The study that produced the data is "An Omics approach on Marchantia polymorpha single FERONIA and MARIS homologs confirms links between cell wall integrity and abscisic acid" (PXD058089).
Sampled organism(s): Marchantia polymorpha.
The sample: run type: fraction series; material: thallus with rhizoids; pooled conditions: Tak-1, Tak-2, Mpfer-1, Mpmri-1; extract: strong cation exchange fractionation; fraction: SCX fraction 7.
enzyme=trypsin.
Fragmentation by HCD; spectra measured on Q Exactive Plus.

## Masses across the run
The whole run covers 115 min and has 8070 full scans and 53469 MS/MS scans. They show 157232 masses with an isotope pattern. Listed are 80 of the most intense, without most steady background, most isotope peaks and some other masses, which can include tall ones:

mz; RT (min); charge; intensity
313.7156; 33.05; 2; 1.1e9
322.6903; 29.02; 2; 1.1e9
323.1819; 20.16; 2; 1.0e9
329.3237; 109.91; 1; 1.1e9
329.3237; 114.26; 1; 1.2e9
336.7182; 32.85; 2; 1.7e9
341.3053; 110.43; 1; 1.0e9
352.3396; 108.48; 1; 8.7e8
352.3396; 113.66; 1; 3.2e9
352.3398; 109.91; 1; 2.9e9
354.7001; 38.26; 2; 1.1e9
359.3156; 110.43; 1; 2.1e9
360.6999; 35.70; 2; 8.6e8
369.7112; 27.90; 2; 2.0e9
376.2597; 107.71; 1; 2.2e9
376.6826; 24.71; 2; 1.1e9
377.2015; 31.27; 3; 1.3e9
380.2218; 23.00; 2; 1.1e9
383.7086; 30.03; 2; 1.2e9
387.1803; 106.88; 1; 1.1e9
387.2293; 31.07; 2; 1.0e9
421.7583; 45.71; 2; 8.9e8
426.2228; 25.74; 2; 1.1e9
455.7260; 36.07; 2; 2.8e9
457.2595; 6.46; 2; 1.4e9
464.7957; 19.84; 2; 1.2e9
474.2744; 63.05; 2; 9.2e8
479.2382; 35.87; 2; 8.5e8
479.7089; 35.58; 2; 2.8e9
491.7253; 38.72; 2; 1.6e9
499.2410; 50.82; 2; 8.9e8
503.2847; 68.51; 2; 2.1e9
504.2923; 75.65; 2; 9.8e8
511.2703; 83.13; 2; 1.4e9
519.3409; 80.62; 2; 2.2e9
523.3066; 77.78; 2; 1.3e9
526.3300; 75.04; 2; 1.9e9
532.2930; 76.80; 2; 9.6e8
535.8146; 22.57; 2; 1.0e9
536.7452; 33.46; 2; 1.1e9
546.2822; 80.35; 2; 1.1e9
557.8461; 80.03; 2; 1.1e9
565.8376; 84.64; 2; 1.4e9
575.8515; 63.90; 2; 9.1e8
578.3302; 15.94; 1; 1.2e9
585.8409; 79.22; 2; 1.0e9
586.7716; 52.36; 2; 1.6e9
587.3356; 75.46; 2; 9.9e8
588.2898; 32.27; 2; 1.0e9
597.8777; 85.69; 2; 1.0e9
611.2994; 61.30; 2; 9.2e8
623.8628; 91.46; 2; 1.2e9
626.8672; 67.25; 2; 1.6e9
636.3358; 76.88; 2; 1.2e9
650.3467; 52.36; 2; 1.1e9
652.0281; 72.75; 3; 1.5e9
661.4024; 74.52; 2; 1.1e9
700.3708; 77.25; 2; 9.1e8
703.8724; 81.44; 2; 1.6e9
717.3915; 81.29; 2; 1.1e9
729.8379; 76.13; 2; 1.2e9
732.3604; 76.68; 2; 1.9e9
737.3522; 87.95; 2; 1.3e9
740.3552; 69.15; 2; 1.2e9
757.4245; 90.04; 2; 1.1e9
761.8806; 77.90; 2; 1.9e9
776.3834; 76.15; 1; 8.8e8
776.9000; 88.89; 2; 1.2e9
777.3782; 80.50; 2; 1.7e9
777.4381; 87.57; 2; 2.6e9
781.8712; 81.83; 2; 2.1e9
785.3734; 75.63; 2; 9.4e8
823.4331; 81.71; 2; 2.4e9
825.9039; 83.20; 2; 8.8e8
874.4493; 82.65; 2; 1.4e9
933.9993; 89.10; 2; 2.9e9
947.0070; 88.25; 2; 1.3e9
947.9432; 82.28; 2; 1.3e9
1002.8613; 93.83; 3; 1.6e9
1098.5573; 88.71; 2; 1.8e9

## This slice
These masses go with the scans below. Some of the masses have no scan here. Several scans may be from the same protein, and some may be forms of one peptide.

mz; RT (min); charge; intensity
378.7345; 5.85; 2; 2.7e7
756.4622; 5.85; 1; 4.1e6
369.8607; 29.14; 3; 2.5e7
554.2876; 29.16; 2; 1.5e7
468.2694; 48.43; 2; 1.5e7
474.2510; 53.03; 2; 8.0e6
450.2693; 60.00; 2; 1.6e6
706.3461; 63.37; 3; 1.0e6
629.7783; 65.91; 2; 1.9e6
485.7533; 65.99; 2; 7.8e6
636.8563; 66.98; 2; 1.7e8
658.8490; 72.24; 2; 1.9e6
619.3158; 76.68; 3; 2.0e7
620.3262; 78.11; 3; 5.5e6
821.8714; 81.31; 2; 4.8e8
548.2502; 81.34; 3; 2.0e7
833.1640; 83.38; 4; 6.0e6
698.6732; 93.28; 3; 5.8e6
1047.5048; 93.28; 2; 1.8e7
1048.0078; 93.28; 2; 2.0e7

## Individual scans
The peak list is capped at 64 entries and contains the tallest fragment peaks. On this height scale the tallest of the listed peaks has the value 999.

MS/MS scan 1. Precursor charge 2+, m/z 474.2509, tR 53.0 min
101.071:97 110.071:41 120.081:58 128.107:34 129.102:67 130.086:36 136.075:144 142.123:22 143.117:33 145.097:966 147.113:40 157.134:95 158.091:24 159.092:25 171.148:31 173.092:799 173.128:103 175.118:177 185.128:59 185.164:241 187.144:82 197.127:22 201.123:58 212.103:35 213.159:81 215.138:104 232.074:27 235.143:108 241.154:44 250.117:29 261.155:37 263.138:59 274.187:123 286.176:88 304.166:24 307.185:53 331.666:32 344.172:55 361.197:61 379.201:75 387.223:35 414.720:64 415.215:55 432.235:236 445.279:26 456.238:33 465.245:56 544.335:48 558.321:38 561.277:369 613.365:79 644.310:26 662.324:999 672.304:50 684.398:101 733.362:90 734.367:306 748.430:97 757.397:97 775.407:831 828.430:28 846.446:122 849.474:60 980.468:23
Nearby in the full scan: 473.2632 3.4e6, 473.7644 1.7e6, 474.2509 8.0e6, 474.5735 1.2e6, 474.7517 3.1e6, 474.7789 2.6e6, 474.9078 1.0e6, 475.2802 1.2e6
Leading candidate: TALTEAWR, 0.99
Ion assignments: {"y1": 175.118, "y2": 361.197, "y3": 432.235, "y4": 561.277, "y5": 662.324, "y5²⁺": 331.666, "y6": 775.407, "y7": 846.446, "b2": 173.092, "b3": 286.176, "b4": 387.223, "y1-NH3": 158.091, "y2-NH3": 344.172, "y5-H2O": 644.310, "y6-H2O": 757.397, "y6-H2O²⁺": 379.201, "y7-H2O": 828.430, "y7-H2O²⁺": 414.720, "a2": 145.097, "parent-H2O²⁺": 465.245, "AL-CO internal": 157.134, "AL internal": 185.128, "LT-CO internal": 187.144, "LT-H2O internal": 197.127, "LT internal": 215.138, "ALTE internal": 415.215, "imm(W)": 159.092}

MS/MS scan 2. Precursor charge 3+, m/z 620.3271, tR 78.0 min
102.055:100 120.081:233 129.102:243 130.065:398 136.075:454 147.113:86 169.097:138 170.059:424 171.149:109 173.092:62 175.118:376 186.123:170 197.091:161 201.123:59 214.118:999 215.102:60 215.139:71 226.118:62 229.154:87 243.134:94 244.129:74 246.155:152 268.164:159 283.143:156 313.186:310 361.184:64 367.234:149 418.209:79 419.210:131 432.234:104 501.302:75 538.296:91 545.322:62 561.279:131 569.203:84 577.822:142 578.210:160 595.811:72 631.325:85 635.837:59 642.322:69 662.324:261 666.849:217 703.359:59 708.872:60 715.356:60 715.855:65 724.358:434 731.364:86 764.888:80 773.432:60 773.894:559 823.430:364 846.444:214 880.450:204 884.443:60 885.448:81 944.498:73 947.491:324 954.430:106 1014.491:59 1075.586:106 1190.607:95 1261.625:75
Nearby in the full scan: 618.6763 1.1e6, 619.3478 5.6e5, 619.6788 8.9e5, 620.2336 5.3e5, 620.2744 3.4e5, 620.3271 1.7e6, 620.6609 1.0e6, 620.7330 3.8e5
Relative to scan 1, the neutral mass is about 911.47 Da heavier. The peaks in common include that scan's y1, y3, y4, y5 and y7.
Leading candidate: VNVVDAADKTALTEAWR, 0.99
Ion assignments: {"y1": 175.118, "y3": 432.234, "y4": 561.279, "y5": 662.324, "y7": 846.444, "y8": 947.491, "y9": 1075.586, "y9²⁺": 538.296, "y10": 1190.607, "y10²⁺": 595.811, "y11²⁺": 631.325, "y12²⁺": 666.849, "y13²⁺": 724.358, "y14²⁺": 773.894, "y15²⁺": 823.430, "y16²⁺": 880.450, "b2": 214.118, "b3": 313.186, "y13-H2O²⁺": 715.356, "y14-H2O²⁺": 764.888, "b2-NH3": 197.091, "a2": 186.123, "TA internal": 173.092, "VD internal": 215.102, "LT internal": 215.139, "DK internal": 244.129, "imm(E)": 102.055, "y13-H2O²⁺ iso1": 715.855}

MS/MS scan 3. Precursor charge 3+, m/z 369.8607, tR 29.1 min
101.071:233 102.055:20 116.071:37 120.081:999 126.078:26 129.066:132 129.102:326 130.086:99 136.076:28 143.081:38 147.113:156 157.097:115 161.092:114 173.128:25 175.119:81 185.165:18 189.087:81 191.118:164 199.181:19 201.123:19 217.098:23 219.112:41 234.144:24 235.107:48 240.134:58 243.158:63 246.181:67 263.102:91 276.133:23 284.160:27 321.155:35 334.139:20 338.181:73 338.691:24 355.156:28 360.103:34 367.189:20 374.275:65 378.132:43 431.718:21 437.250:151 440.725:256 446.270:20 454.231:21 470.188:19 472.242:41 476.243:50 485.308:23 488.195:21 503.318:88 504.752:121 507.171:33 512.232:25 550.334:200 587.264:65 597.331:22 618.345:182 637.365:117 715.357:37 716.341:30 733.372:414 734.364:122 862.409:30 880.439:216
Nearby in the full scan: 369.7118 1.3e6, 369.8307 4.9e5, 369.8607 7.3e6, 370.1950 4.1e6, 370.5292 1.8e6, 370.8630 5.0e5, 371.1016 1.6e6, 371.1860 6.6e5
Leading candidate: VGAFDDEKVK, 0.99
Ion assignments: {"y1": 147.113, "y2": 246.181, "y3": 374.275, "y4": 503.318, "y5": 618.345, "y6": 733.372, "y6²⁺": 367.189, "y7": 880.439, "y7²⁺": 440.725, "y8²⁺": 476.243, "y9²⁺": 504.752, "b2": 157.097, "y1-NH3": 130.086, "y4-H2O": 485.308, "y4-H2O²⁺": 243.158, "y6-H2O": 715.357, "y6-NH3": 716.341, "y7-H2O²⁺": 431.718, "a2": 129.102, "GA-CO internal": 101.071, "GA internal": 129.066, "AF-CO internal": 191.118, "AF internal": 219.112, "FD-CO internal": 235.107, "FD internal": 263.102, "GAF internal": 276.133, "AFD internal": 334.139, "DDE internal": 360.103, "FDD internal": 378.132, "DEKV internal": 472.242, "DDEK internal": 488.195, "FDDE internal": 507.171, "imm(E)": 102.055, "imm(F)": 120.081}

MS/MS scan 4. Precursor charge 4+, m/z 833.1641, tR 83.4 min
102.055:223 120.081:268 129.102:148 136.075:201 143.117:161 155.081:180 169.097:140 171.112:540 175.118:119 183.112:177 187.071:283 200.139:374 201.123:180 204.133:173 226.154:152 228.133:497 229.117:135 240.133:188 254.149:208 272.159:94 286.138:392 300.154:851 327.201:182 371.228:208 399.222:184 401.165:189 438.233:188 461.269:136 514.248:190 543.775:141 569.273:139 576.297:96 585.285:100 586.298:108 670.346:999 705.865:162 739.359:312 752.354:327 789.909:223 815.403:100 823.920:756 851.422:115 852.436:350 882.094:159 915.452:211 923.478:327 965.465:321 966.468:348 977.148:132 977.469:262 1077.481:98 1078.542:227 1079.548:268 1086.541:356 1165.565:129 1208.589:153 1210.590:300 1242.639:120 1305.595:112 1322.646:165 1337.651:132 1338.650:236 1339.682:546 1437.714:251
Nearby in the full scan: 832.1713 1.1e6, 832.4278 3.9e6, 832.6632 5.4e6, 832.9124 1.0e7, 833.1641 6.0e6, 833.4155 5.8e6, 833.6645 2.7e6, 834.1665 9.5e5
Leading candidate: LGEVDAVDLSSDGSKEFPAAPGVYAIYDKEGK selected as M+2, 0.99
Ion assignments: {"y2": 204.133, "y4": 461.269, "y5": 576.297, "y6": 739.359, "y7": 852.436, "y8": 923.478, "y9²⁺": 543.775, "y11": 1242.639, "y12": 1339.682, "y12²⁺": 670.346, "y13²⁺": 705.865, "y15²⁺": 789.909, "y23²⁺": 1208.589, "y25²⁺": 1322.646, "y25³⁺": 882.094, "b2": 171.112, "b3": 300.154, "b4": 399.222, "b5": 514.248, "b6": 585.285, "y1-H2O": 129.102, "a2": 143.117, "a3": 272.159, "a4": 371.228, "PG internal": 155.081, "PA internal": 169.097, "LS-H2O internal": 183.112, "GE internal": 187.071, "LS internal": 201.123, "EV internal": 229.117, "PAA internal": 240.133, "PGV internal": 254.149, "GEV internal": 286.138, "GEVD internal": 401.165, "imm(E)": 102.055, "imm(F)": 120.081, "imm(Y)": 136.075}

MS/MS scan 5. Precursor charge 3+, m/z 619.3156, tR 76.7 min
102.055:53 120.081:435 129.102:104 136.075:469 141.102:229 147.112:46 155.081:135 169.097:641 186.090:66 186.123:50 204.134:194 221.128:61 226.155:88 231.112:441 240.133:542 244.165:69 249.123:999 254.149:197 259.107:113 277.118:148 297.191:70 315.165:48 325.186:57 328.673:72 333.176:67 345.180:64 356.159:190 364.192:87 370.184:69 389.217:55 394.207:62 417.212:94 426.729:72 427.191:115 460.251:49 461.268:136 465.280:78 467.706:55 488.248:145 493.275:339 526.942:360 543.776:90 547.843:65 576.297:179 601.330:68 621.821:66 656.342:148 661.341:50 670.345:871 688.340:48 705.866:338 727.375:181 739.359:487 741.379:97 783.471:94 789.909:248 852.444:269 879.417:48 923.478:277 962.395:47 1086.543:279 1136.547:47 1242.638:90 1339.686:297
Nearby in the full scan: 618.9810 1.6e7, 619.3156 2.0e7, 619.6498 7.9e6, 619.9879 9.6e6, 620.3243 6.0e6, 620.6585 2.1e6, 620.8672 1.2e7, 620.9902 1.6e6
Leading candidate: EFPAAPGVYAIYDKEGK selected as M+1, 0.99
Ion assignments: {"y1": 147.112, "y2": 204.134, "y3": 333.176, "y4": 461.268, "y5": 576.297, "y6": 739.359, "y6²⁺": 370.184, "y7": 852.444, "y7²⁺": 426.729, "y8": 923.478, "y9": 1086.543, "y9²⁺": 543.776, "y11": 1242.638, "y11²⁺": 621.821, "y12": 1339.686, "y12²⁺": 670.345, "y13²⁺": 705.866, "y14²⁺": 741.379, "y15²⁺": 789.909, "y15³⁺": 526.942, "b2": 277.118, "y1-H2O": 129.102, "y2-H2O": 186.123, "y3-H2O": 315.165, "y12-H2O²⁺": 661.341, "b2-H2O": 259.107, "b3-H2O": 356.159, "a1": 102.055, "a2": 249.123, "PA-CO internal": 141.102, "PG internal": 155.081, "PA internal": 169.097, "PAA internal": 240.133, "PGV internal": 254.149, "APGV internal": 325.186, "PAAPG internal": 394.207, "PGVY internal": 417.212, "PGVYA internal": 488.248, "PAAPGV internal": 493.275, "PGVYAI internal": 601.330, "imm(F)": 120.081, "imm(Y)": 136.075}

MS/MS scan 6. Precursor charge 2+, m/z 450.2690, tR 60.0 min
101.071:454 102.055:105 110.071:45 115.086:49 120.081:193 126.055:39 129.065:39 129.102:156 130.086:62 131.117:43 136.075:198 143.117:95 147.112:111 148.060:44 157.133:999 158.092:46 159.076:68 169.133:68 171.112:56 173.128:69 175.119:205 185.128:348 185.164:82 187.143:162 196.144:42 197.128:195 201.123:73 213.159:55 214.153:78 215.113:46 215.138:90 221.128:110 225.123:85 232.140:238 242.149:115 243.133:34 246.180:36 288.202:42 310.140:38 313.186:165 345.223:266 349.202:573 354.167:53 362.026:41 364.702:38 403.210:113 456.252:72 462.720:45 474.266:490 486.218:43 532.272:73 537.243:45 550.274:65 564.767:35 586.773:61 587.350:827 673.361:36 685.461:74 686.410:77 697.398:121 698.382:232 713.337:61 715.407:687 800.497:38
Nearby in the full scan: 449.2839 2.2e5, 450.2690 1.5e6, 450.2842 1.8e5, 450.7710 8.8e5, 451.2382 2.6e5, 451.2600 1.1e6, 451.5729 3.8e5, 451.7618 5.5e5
Leading candidate: ALQIELGR, 0.99
Ion assignments: {"y1": 175.119, "y2": 232.140, "y3": 345.223, "y4": 474.266, "y5": 587.350, "y6": 715.407, "b2": 185.128, "b3": 313.186, "y1-NH3": 158.092, "y2-NH3": 215.113, "y4-H2O": 456.252, "y6-H2O": 697.398, "y6-NH3": 698.382, "y6-H2O²⁺": 349.202, "a2": 157.133, "LG-CO internal": 143.117, "LG internal": 171.112, "LQ-CO internal": 214.153, "IE-CO internal": 215.138, "IE-H2O internal": 225.123, "LQ internal": 242.149, "IE internal": 243.133, "imm(Q)": 101.071, "imm(E)": 102.055}

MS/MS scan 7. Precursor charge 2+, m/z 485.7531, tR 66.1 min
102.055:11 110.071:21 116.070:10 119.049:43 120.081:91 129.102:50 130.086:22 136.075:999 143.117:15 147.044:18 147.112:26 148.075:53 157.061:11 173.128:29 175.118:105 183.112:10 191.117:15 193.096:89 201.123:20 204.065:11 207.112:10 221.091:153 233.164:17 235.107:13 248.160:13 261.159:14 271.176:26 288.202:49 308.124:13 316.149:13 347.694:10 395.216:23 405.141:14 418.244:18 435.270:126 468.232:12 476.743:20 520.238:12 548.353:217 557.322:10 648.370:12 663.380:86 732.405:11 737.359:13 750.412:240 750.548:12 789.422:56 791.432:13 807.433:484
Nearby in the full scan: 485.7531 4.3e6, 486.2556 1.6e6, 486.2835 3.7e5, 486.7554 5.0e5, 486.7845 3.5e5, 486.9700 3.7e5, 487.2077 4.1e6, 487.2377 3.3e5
Leading candidate: YGSDLFIR, 0.99
Ion assignments: {"y1": 175.118, "y2": 288.202, "y3": 435.270, "y4": 548.353, "y5": 663.380, "y6": 750.412, "y7": 807.433, "b2": 221.091, "b3": 308.124, "y2-NH3": 271.176, "y3-NH3": 418.244, "y6-H2O": 732.405, "y7-H2O": 789.422, "y7-H2O²⁺": 395.216, "b4-H2O": 405.141, "a2": 193.096, "parent-H2O²⁺": 476.743, "LF-CO internal": 233.164, "LF internal": 261.159, "SDL internal": 316.149, "imm(F)": 120.081, "imm(Y)": 136.075}

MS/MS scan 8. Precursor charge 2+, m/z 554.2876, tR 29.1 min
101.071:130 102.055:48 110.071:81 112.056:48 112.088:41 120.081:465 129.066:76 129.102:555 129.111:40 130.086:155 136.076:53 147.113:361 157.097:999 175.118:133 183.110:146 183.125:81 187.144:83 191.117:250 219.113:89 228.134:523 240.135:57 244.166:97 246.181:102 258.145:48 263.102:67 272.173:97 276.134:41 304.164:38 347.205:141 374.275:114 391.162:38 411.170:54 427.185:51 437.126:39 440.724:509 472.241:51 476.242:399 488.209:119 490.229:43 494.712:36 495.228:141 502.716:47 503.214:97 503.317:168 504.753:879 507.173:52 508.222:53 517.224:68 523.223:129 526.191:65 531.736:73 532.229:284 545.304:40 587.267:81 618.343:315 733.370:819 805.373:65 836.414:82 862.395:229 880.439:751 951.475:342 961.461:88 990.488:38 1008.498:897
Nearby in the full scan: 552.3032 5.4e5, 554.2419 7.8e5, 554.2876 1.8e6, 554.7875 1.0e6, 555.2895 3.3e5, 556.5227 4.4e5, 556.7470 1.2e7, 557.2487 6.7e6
Same neutral mass as scan 3, at another charge and at about the same time. The peaks in common include that scan's y3, y4, y5, y6, y7, y7²⁺, y8²⁺ and y9²⁺.
Leading candidate: VGAFDDEKVK, 0.99
Ion assignments: {"y1": 147.113, "y2": 246.181, "y3": 374.275, "y4": 503.317, "y5": 618.343, "y6": 733.370, "y7": 880.439, "y7²⁺": 440.724, "y8": 951.475, "y8²⁺": 476.242, "y9": 1008.498, "y9²⁺": 504.753, "b2": 157.097, "b3": 228.134, "b5": 490.229, "b8": 862.395, "b9": 961.461, "y1-NH3": 130.086, "y9-H2O": 990.488, "a2": 129.102, "GA-CO internal": 101.071, "GA internal": 129.066, "AF-CO internal": 191.117, "AF internal": 219.113, "EK-H2O internal": 240.135, "EK internal": 258.145, "FD internal": 263.102, "GAF internal": 276.134, "GAFD internal": 391.162, "DEKV internal": 472.241, "FDDE internal": 507.173, "imm(E)": 102.055, "imm(F)": 120.081}

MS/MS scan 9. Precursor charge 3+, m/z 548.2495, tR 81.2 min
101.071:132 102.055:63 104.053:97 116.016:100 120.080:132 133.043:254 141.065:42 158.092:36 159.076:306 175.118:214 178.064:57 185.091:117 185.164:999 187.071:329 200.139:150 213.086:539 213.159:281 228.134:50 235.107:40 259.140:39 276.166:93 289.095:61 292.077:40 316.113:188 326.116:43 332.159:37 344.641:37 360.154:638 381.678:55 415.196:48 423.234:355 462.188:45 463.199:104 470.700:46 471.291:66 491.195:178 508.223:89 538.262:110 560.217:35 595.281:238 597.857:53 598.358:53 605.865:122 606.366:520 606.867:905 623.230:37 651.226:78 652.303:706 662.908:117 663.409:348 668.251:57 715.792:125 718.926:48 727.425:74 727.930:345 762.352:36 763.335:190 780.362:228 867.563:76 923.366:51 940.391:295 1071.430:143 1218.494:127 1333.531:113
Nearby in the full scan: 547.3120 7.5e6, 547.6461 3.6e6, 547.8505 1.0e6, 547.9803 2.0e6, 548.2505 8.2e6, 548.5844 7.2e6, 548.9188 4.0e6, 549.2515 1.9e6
Leading candidate: VIPDFMC[+57.0215]QGGDFTR, 0.99
Ion assignments: {"y1": 175.118, "y2": 276.166, "y3": 423.234, "y4": 538.262, "y5": 595.281, "y6": 652.303, "y7": 780.362, "y8": 940.391, "y8²⁺": 470.700, "y9": 1071.430, "y10": 1218.494, "y11": 1333.531, "y12²⁺": 715.792, "b2": 213.159, "y1-NH3": 158.092, "y2-NH3": 259.140, "y7-H2O": 762.352, "y7-NH3": 763.335, "y7-H2O²⁺": 381.678, "y8-NH3": 923.366, "y8-NH3²⁺": 462.188, "a2": 185.164, "PD-CO internal": 185.091, "PD internal": 213.086, "C[+57.0215]Q internal": 289.095, "MC[+57.0215] internal": 292.077, "PDF internal": 360.154, "PDFM internal": 491.195, "PDFMC[+57.0215] internal": 651.226, "imm(Q)": 101.071, "imm(M)": 104.053, "imm(F)": 120.080, "imm(C(cam))": 133.043}

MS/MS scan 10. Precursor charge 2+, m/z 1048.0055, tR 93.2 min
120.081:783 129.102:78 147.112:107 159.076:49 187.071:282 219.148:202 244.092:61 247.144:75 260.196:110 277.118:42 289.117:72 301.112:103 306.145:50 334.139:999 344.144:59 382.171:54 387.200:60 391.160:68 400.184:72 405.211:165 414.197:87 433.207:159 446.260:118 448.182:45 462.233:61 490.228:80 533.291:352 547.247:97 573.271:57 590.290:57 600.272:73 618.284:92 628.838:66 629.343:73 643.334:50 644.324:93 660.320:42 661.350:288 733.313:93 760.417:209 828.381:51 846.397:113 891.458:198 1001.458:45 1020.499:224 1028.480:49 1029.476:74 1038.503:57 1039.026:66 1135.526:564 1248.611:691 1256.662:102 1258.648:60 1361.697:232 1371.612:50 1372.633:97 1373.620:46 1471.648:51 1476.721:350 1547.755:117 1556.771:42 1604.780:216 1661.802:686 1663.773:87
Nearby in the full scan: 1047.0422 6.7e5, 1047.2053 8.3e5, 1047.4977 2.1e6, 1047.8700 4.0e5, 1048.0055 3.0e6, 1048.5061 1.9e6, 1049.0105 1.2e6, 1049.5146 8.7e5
Leading candidate: GEFVGGADILDEMVQSGEIK selected as M+1, 0.99
Ion assignments: {"y1": 147.112, "y2": 260.196, "y4": 446.260, "y5": 533.291, "y6": 661.350, "y7": 760.417, "y8": 891.458, "y9": 1020.499, "y10": 1135.526, "y11": 1248.611, "y12": 1361.697, "y13": 1476.721, "y14": 1547.755, "y15": 1604.780, "y16": 1661.802, "b2": 187.071, "b3": 334.139, "b4": 433.207, "b5": 490.228, "b6": 547.247, "b7": 618.284, "b8": 733.313, "b9": 846.397, "y1-H2O": 129.102, "y6-H2O": 643.334, "y6-NH3": 644.324, "b7-H2O": 600.272, "b9-H2O": 828.381, "a2": 159.076, "a3": 306.145, "a4": 405.211, "a5": 462.233, "a7": 590.290, "parent-H2O²⁺": 1038.503, "FV-CO internal": 219.148, "GAD internal": 244.092, "FV internal": 247.144, "EF internal": 277.118, "GGAD internal": 301.112, "imm(F)": 120.081}

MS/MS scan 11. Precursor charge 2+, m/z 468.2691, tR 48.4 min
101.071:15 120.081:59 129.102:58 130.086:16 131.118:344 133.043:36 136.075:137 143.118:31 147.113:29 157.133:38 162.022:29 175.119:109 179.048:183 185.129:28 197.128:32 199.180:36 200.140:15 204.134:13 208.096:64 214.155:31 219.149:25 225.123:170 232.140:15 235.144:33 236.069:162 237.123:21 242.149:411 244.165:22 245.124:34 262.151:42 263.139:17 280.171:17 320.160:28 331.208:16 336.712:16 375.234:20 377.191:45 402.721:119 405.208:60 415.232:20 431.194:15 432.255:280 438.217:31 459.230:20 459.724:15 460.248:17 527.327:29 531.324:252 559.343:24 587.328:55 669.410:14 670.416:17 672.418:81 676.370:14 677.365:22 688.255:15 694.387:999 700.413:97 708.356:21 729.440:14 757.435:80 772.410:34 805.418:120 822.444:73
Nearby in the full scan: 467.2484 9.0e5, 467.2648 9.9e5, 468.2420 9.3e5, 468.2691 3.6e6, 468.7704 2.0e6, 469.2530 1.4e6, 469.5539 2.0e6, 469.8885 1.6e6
Leading candidate: LQYVGISR, 0.99
Ion assignments: {"y1": 175.119, "y2": 262.151, "y3": 375.234, "y4": 432.255, "y5": 531.324, "y6": 694.387, "y7": 822.444, "b2": 242.149, "b3": 405.208, "y2-NH3": 245.124, "y4-NH3": 415.232, "y6-H2O": 676.370, "y6-NH3": 677.365, "y7-NH3": 805.418, "y7-H2O²⁺": 402.721, "b2-NH3": 225.123, "a2": 214.155, "YV-CO internal": 235.144, "YV internal": 263.139, "YVG internal": 320.160, "imm(Q)": 101.071, "imm(Y)": 136.075}

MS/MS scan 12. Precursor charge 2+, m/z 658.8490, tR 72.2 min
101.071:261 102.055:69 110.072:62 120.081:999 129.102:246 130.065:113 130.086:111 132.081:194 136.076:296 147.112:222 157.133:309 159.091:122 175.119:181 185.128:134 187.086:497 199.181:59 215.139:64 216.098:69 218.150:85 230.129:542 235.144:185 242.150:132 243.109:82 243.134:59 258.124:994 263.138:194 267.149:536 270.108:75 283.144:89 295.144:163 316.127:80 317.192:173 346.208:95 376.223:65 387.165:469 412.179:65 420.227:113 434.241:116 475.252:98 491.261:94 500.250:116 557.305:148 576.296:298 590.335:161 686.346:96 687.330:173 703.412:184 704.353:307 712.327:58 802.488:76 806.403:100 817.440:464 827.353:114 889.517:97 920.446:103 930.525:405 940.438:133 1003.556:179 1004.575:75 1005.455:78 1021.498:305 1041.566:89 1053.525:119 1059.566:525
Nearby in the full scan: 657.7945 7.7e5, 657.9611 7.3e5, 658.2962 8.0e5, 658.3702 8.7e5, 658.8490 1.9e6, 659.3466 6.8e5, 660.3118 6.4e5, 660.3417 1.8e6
Leading candidate: AWELLQTEQAK, 0.99
Ion assignments: {"y1": 147.112, "y2": 218.150, "y3": 346.208, "y4": 475.252, "y5": 576.296, "y6": 704.353, "y7": 817.440, "y8": 930.525, "y9": 1059.566, "b2": 258.124, "b3": 387.165, "b4": 500.250, "y1-H2O": 129.102, "y1-NH3": 130.086, "y6-H2O": 686.346, "y6-NH3": 687.330, "y9-H2O": 1041.566, "a2": 230.129, "EL-CO internal": 215.139, "LQ internal": 242.150, "EL internal": 243.134, "WE internal": 316.127, "imm(Q)": 101.071, "imm(E)": 102.055, "imm(W)": 159.091}

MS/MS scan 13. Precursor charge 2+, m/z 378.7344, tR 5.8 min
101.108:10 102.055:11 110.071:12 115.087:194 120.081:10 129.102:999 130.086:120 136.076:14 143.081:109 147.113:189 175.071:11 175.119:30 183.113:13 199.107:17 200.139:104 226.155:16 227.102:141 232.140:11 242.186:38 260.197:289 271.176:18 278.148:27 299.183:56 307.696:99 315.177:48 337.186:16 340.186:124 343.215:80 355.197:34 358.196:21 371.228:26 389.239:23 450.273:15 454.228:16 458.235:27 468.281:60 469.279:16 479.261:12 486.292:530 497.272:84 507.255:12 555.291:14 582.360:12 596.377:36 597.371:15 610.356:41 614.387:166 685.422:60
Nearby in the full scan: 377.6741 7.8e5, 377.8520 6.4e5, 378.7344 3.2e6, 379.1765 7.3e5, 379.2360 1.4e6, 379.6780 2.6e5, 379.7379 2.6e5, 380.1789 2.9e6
Leading candidate: AAKPELK, 0.99
Ion assignments: {"y1": 147.113, "y2": 260.197, "y3": 389.239, "y4": 486.292, "y5": 614.387, "y5²⁺": 307.696, "y6": 685.422, "y6²⁺": 343.215, "b2": 143.081, "b3": 271.176, "b5": 497.272, "b6": 610.356, "y1-H2O": 129.102, "y1-NH3": 130.086, "y2-H2O": 242.186, "y3-H2O": 371.228, "y4-H2O": 468.281, "y5-H2O": 596.377, "y5-NH3²⁺": 299.183, "b5-H2O": 479.261, "a2": 115.087, "a5": 469.279, "a6": 582.360, "PE-CO internal": 199.107, "AK internal": 200.139, "KP internal": 226.155, "PE internal": 227.102, "KPE-H2O internal": 337.186, "PEL internal": 340.186, "KPE internal": 355.197, "imm(K)": 101.108, "imm(E)": 102.055}

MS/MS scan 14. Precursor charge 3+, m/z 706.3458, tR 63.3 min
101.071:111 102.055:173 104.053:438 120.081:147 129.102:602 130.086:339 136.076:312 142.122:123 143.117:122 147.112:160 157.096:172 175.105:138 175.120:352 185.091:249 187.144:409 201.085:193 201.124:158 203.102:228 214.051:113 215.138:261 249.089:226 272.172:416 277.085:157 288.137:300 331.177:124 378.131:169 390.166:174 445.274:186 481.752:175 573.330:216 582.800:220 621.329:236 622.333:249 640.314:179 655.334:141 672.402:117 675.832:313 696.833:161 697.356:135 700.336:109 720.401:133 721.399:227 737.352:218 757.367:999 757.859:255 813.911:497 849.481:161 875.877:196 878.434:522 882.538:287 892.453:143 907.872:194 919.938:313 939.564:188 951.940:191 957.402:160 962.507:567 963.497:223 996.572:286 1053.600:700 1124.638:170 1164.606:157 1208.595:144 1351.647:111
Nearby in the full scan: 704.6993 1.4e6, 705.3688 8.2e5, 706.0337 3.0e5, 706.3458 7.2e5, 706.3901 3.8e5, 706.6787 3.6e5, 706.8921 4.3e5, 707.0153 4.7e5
Leading candidate: ITM[+15.9949]ELYADTTPKTAENFR, 0.99
Ion assignments: {"y1": 175.120, "y6": 737.352, "y8": 962.507, "y8²⁺": 481.752, "y10": 1164.606, "y10²⁺": 582.800, "y11²⁺": 640.314, "y12²⁺": 675.832, "y13²⁺": 757.367, "y14²⁺": 813.911, "y15²⁺": 878.434, "y16²⁺": 951.940, "b2": 215.138, "a2": 187.144, "parent-H2O³⁺": 700.336, "TM[+15.9949]E internal": 378.131, "M[+15.9949]EL internal": 390.166, "imm(E)": 102.055, "imm(M)": 104.053, "imm(F)": 120.081, "imm(Y)": 136.076}

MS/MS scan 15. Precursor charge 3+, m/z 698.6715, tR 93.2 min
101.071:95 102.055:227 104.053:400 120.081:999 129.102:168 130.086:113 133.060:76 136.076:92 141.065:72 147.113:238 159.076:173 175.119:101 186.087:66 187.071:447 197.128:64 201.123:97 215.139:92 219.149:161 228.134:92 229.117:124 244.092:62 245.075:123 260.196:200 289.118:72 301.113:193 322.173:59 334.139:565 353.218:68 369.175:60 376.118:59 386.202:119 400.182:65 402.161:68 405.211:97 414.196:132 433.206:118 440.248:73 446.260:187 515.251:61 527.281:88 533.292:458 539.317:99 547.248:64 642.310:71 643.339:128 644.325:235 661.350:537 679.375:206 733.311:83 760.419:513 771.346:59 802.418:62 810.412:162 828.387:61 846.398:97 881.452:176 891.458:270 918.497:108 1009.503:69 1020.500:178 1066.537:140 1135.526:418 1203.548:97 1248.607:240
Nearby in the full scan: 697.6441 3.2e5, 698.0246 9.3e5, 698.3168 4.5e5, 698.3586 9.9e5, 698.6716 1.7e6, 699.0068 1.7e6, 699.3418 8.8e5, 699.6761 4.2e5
Leading candidate: GEFVGGADILDEMVQSGEIK, 0.99
Ion assignments: {"y1": 147.113, "y2": 260.196, "y4": 446.260, "y5": 533.292, "y6": 661.350, "y7": 760.419, "y8": 891.458, "y9": 1020.500, "y10": 1135.526, "y11": 1248.607, "b2": 187.071, "b3": 334.139, "b4": 433.206, "b6": 547.248, "b8": 733.311, "b9": 846.398, "b12": 1203.548, "y1-H2O": 129.102, "y1-NH3": 130.086, "y6-H2O": 643.339, "y6-NH3": 644.325, "y6-H2O²⁺": 322.173, "b9-H2O": 828.387, "a2": 159.076, "a4": 405.211, "GGA internal": 186.087, "DI-CO internal": 201.123, "VQ internal": 228.134, "DI internal": 229.117, "GAD internal": 244.092, "DE internal": 245.075, "GGAD internal": 301.113, "DEM internal": 376.118, "QSGE internal": 402.161, "imm(Q)": 101.071, "imm(E)": 102.055, "imm(M)": 104.053, "imm(F)": 120.081}
Probably co-isolated: VSGPVVVAEGMGGAAMYELVR/3 at m/z 698.02, with y1 175.119, b5 440.248, b6 539.317, y5 679.375, y6 810.412, y7 881.452, y10 1066.537

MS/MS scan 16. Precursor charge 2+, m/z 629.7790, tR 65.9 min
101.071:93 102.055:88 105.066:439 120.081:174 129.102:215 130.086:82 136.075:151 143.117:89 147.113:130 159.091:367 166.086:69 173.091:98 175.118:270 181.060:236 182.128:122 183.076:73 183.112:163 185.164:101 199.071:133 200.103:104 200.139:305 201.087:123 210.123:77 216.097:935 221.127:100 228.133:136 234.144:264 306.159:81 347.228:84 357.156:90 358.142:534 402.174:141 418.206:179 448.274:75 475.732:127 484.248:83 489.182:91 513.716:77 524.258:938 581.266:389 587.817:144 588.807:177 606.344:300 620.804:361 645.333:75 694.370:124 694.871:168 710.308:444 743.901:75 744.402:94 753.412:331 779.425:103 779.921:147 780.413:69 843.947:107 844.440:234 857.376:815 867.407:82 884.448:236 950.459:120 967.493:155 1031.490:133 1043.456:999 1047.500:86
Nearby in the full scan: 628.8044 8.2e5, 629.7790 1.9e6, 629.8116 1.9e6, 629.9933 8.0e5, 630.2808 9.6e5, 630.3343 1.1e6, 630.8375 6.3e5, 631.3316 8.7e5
Leading candidate: SQWFEYGGER, 0.99
Ion assignments: {"y1": 175.118, "y4": 418.206, "y5": 581.266, "y6": 710.308, "y7": 857.376, "y8": 1043.456, "b2": 216.097, "b3": 402.174, "y8-NH3²⁺": 513.716, "b2-NH3": 199.071, "imm(Q)": 101.071, "imm(E)": 102.055, "imm(F)": 120.081, "imm(Y)": 136.075, "imm(W)": 159.091}
Probably co-isolated: QVM[+15.9949]MFSATLSK/2 at m/z 629.81, with y1 147.113, b2 228.133, y2 234.144, y3 347.228, y4 448.274, y6 606.344, y7 753.412, y8 884.448, y9 1031.490

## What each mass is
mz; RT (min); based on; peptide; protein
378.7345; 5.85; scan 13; AAKPELK; Glutaredoxin domain-containing protein (A0A176WA22)
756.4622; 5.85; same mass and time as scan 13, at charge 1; AAKPELK; Glutaredoxin domain-containing protein (A0A176WA22)
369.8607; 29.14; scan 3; VGAFDDEKVK; Phosphoadenosine phosphosulphate reductase domain-containing protein (A0A176WSC7)
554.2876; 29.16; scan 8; VGAFDDEKVK; Phosphoadenosine phosphosulphate reductase domain-containing protein (A0A176WSC7)
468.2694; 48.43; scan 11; LQYVGISR; Glutaredoxin domain-containing protein (A0A176WA22)
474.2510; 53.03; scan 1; TALTEAWR; Glutaredoxin domain-containing protein (A0A176WA22)
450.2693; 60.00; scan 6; ALQIELGR; Uncharacterized protein (A0AAF6B8N8)
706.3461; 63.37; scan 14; ITM[+15.9949]ELYADTTPKTAENFR; Peptidyl-prolyl cis-trans isomerase (A0A176VHH1)
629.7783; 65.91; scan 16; SQWFEYGGER; Phosphoadenosine phosphosulphate reductase domain-containing protein (A0A176WSC7)
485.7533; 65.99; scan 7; YGSDLFIR; Phosphoadenosine phosphosulphate reductase domain-containing protein (A0A176WSC7)
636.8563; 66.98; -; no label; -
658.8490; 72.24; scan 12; AWELLQTEQAK; Uncharacterized protein (A0AAF6B8N8)
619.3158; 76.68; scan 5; EFPAAPGVYAIYDKEGK selected as M+1; Glutaredoxin domain-containing protein (A0A176WA22)
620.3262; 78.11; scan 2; VNVVDAADKTALTEAWR; Glutaredoxin domain-containing protein (A0A176WA22)
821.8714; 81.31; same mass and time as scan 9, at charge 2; VIPDFMC[+57.0215]QGGDFTR; Peptidyl-prolyl cis-trans isomerase (A0A176VHH1)
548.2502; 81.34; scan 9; VIPDFMC[+57.0215]QGGDFTR; Peptidyl-prolyl cis-trans isomerase (A0A176VHH1)
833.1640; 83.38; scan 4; LGEVDAVDLSSDGSKEFPAAPGVYAIYDKEGK selected as M+2; Glutaredoxin domain-containing protein (A0A176WA22)
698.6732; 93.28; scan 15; GEFVGGADILDEMVQSGEIK; Glutaredoxin domain-containing protein (A0A176WA22)
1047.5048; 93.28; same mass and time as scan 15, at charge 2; GEFVGGADILDEMVQSGEIK; Glutaredoxin domain-containing protein (A0A176WA22)
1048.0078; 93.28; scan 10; GEFVGGADILDEMVQSGEIK selected as M+1; Glutaredoxin domain-containing protein (A0A176WA22)

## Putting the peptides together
- Scans 1, 2, 4, 5, 10, 11, 13 and 15: 7 peptides of Glutaredoxin domain-containing protein (AXG93_773s1130, A0A176WA22). These scans cover residues 82-121, 143-159, 190-196 and 286-305 of its 314 residues.
- Scans 3, 7, 8 and 16: 3 peptides of Phosphoadenosine phosphosulphate reductase domain-containing protein (AXG93_93s1480, A0A176WSC7). These scans cover residues 134-143, 189-196 and 293-302 of its 328 residues.
- Scans 6 and 12: 2 peptides of Uncharacterized protein (Mp_4g11030, A0AAF6B8N8). These scans cover residues 158-165 and 180-190 of its 252 residues.
- Scans 9 and 14: 2 peptides of Peptidyl-prolyl cis-trans isomerase (AXG93_3932s1030, A0A176VHH1). These scans cover residues 23-40 and 66-79 of its 175 residues.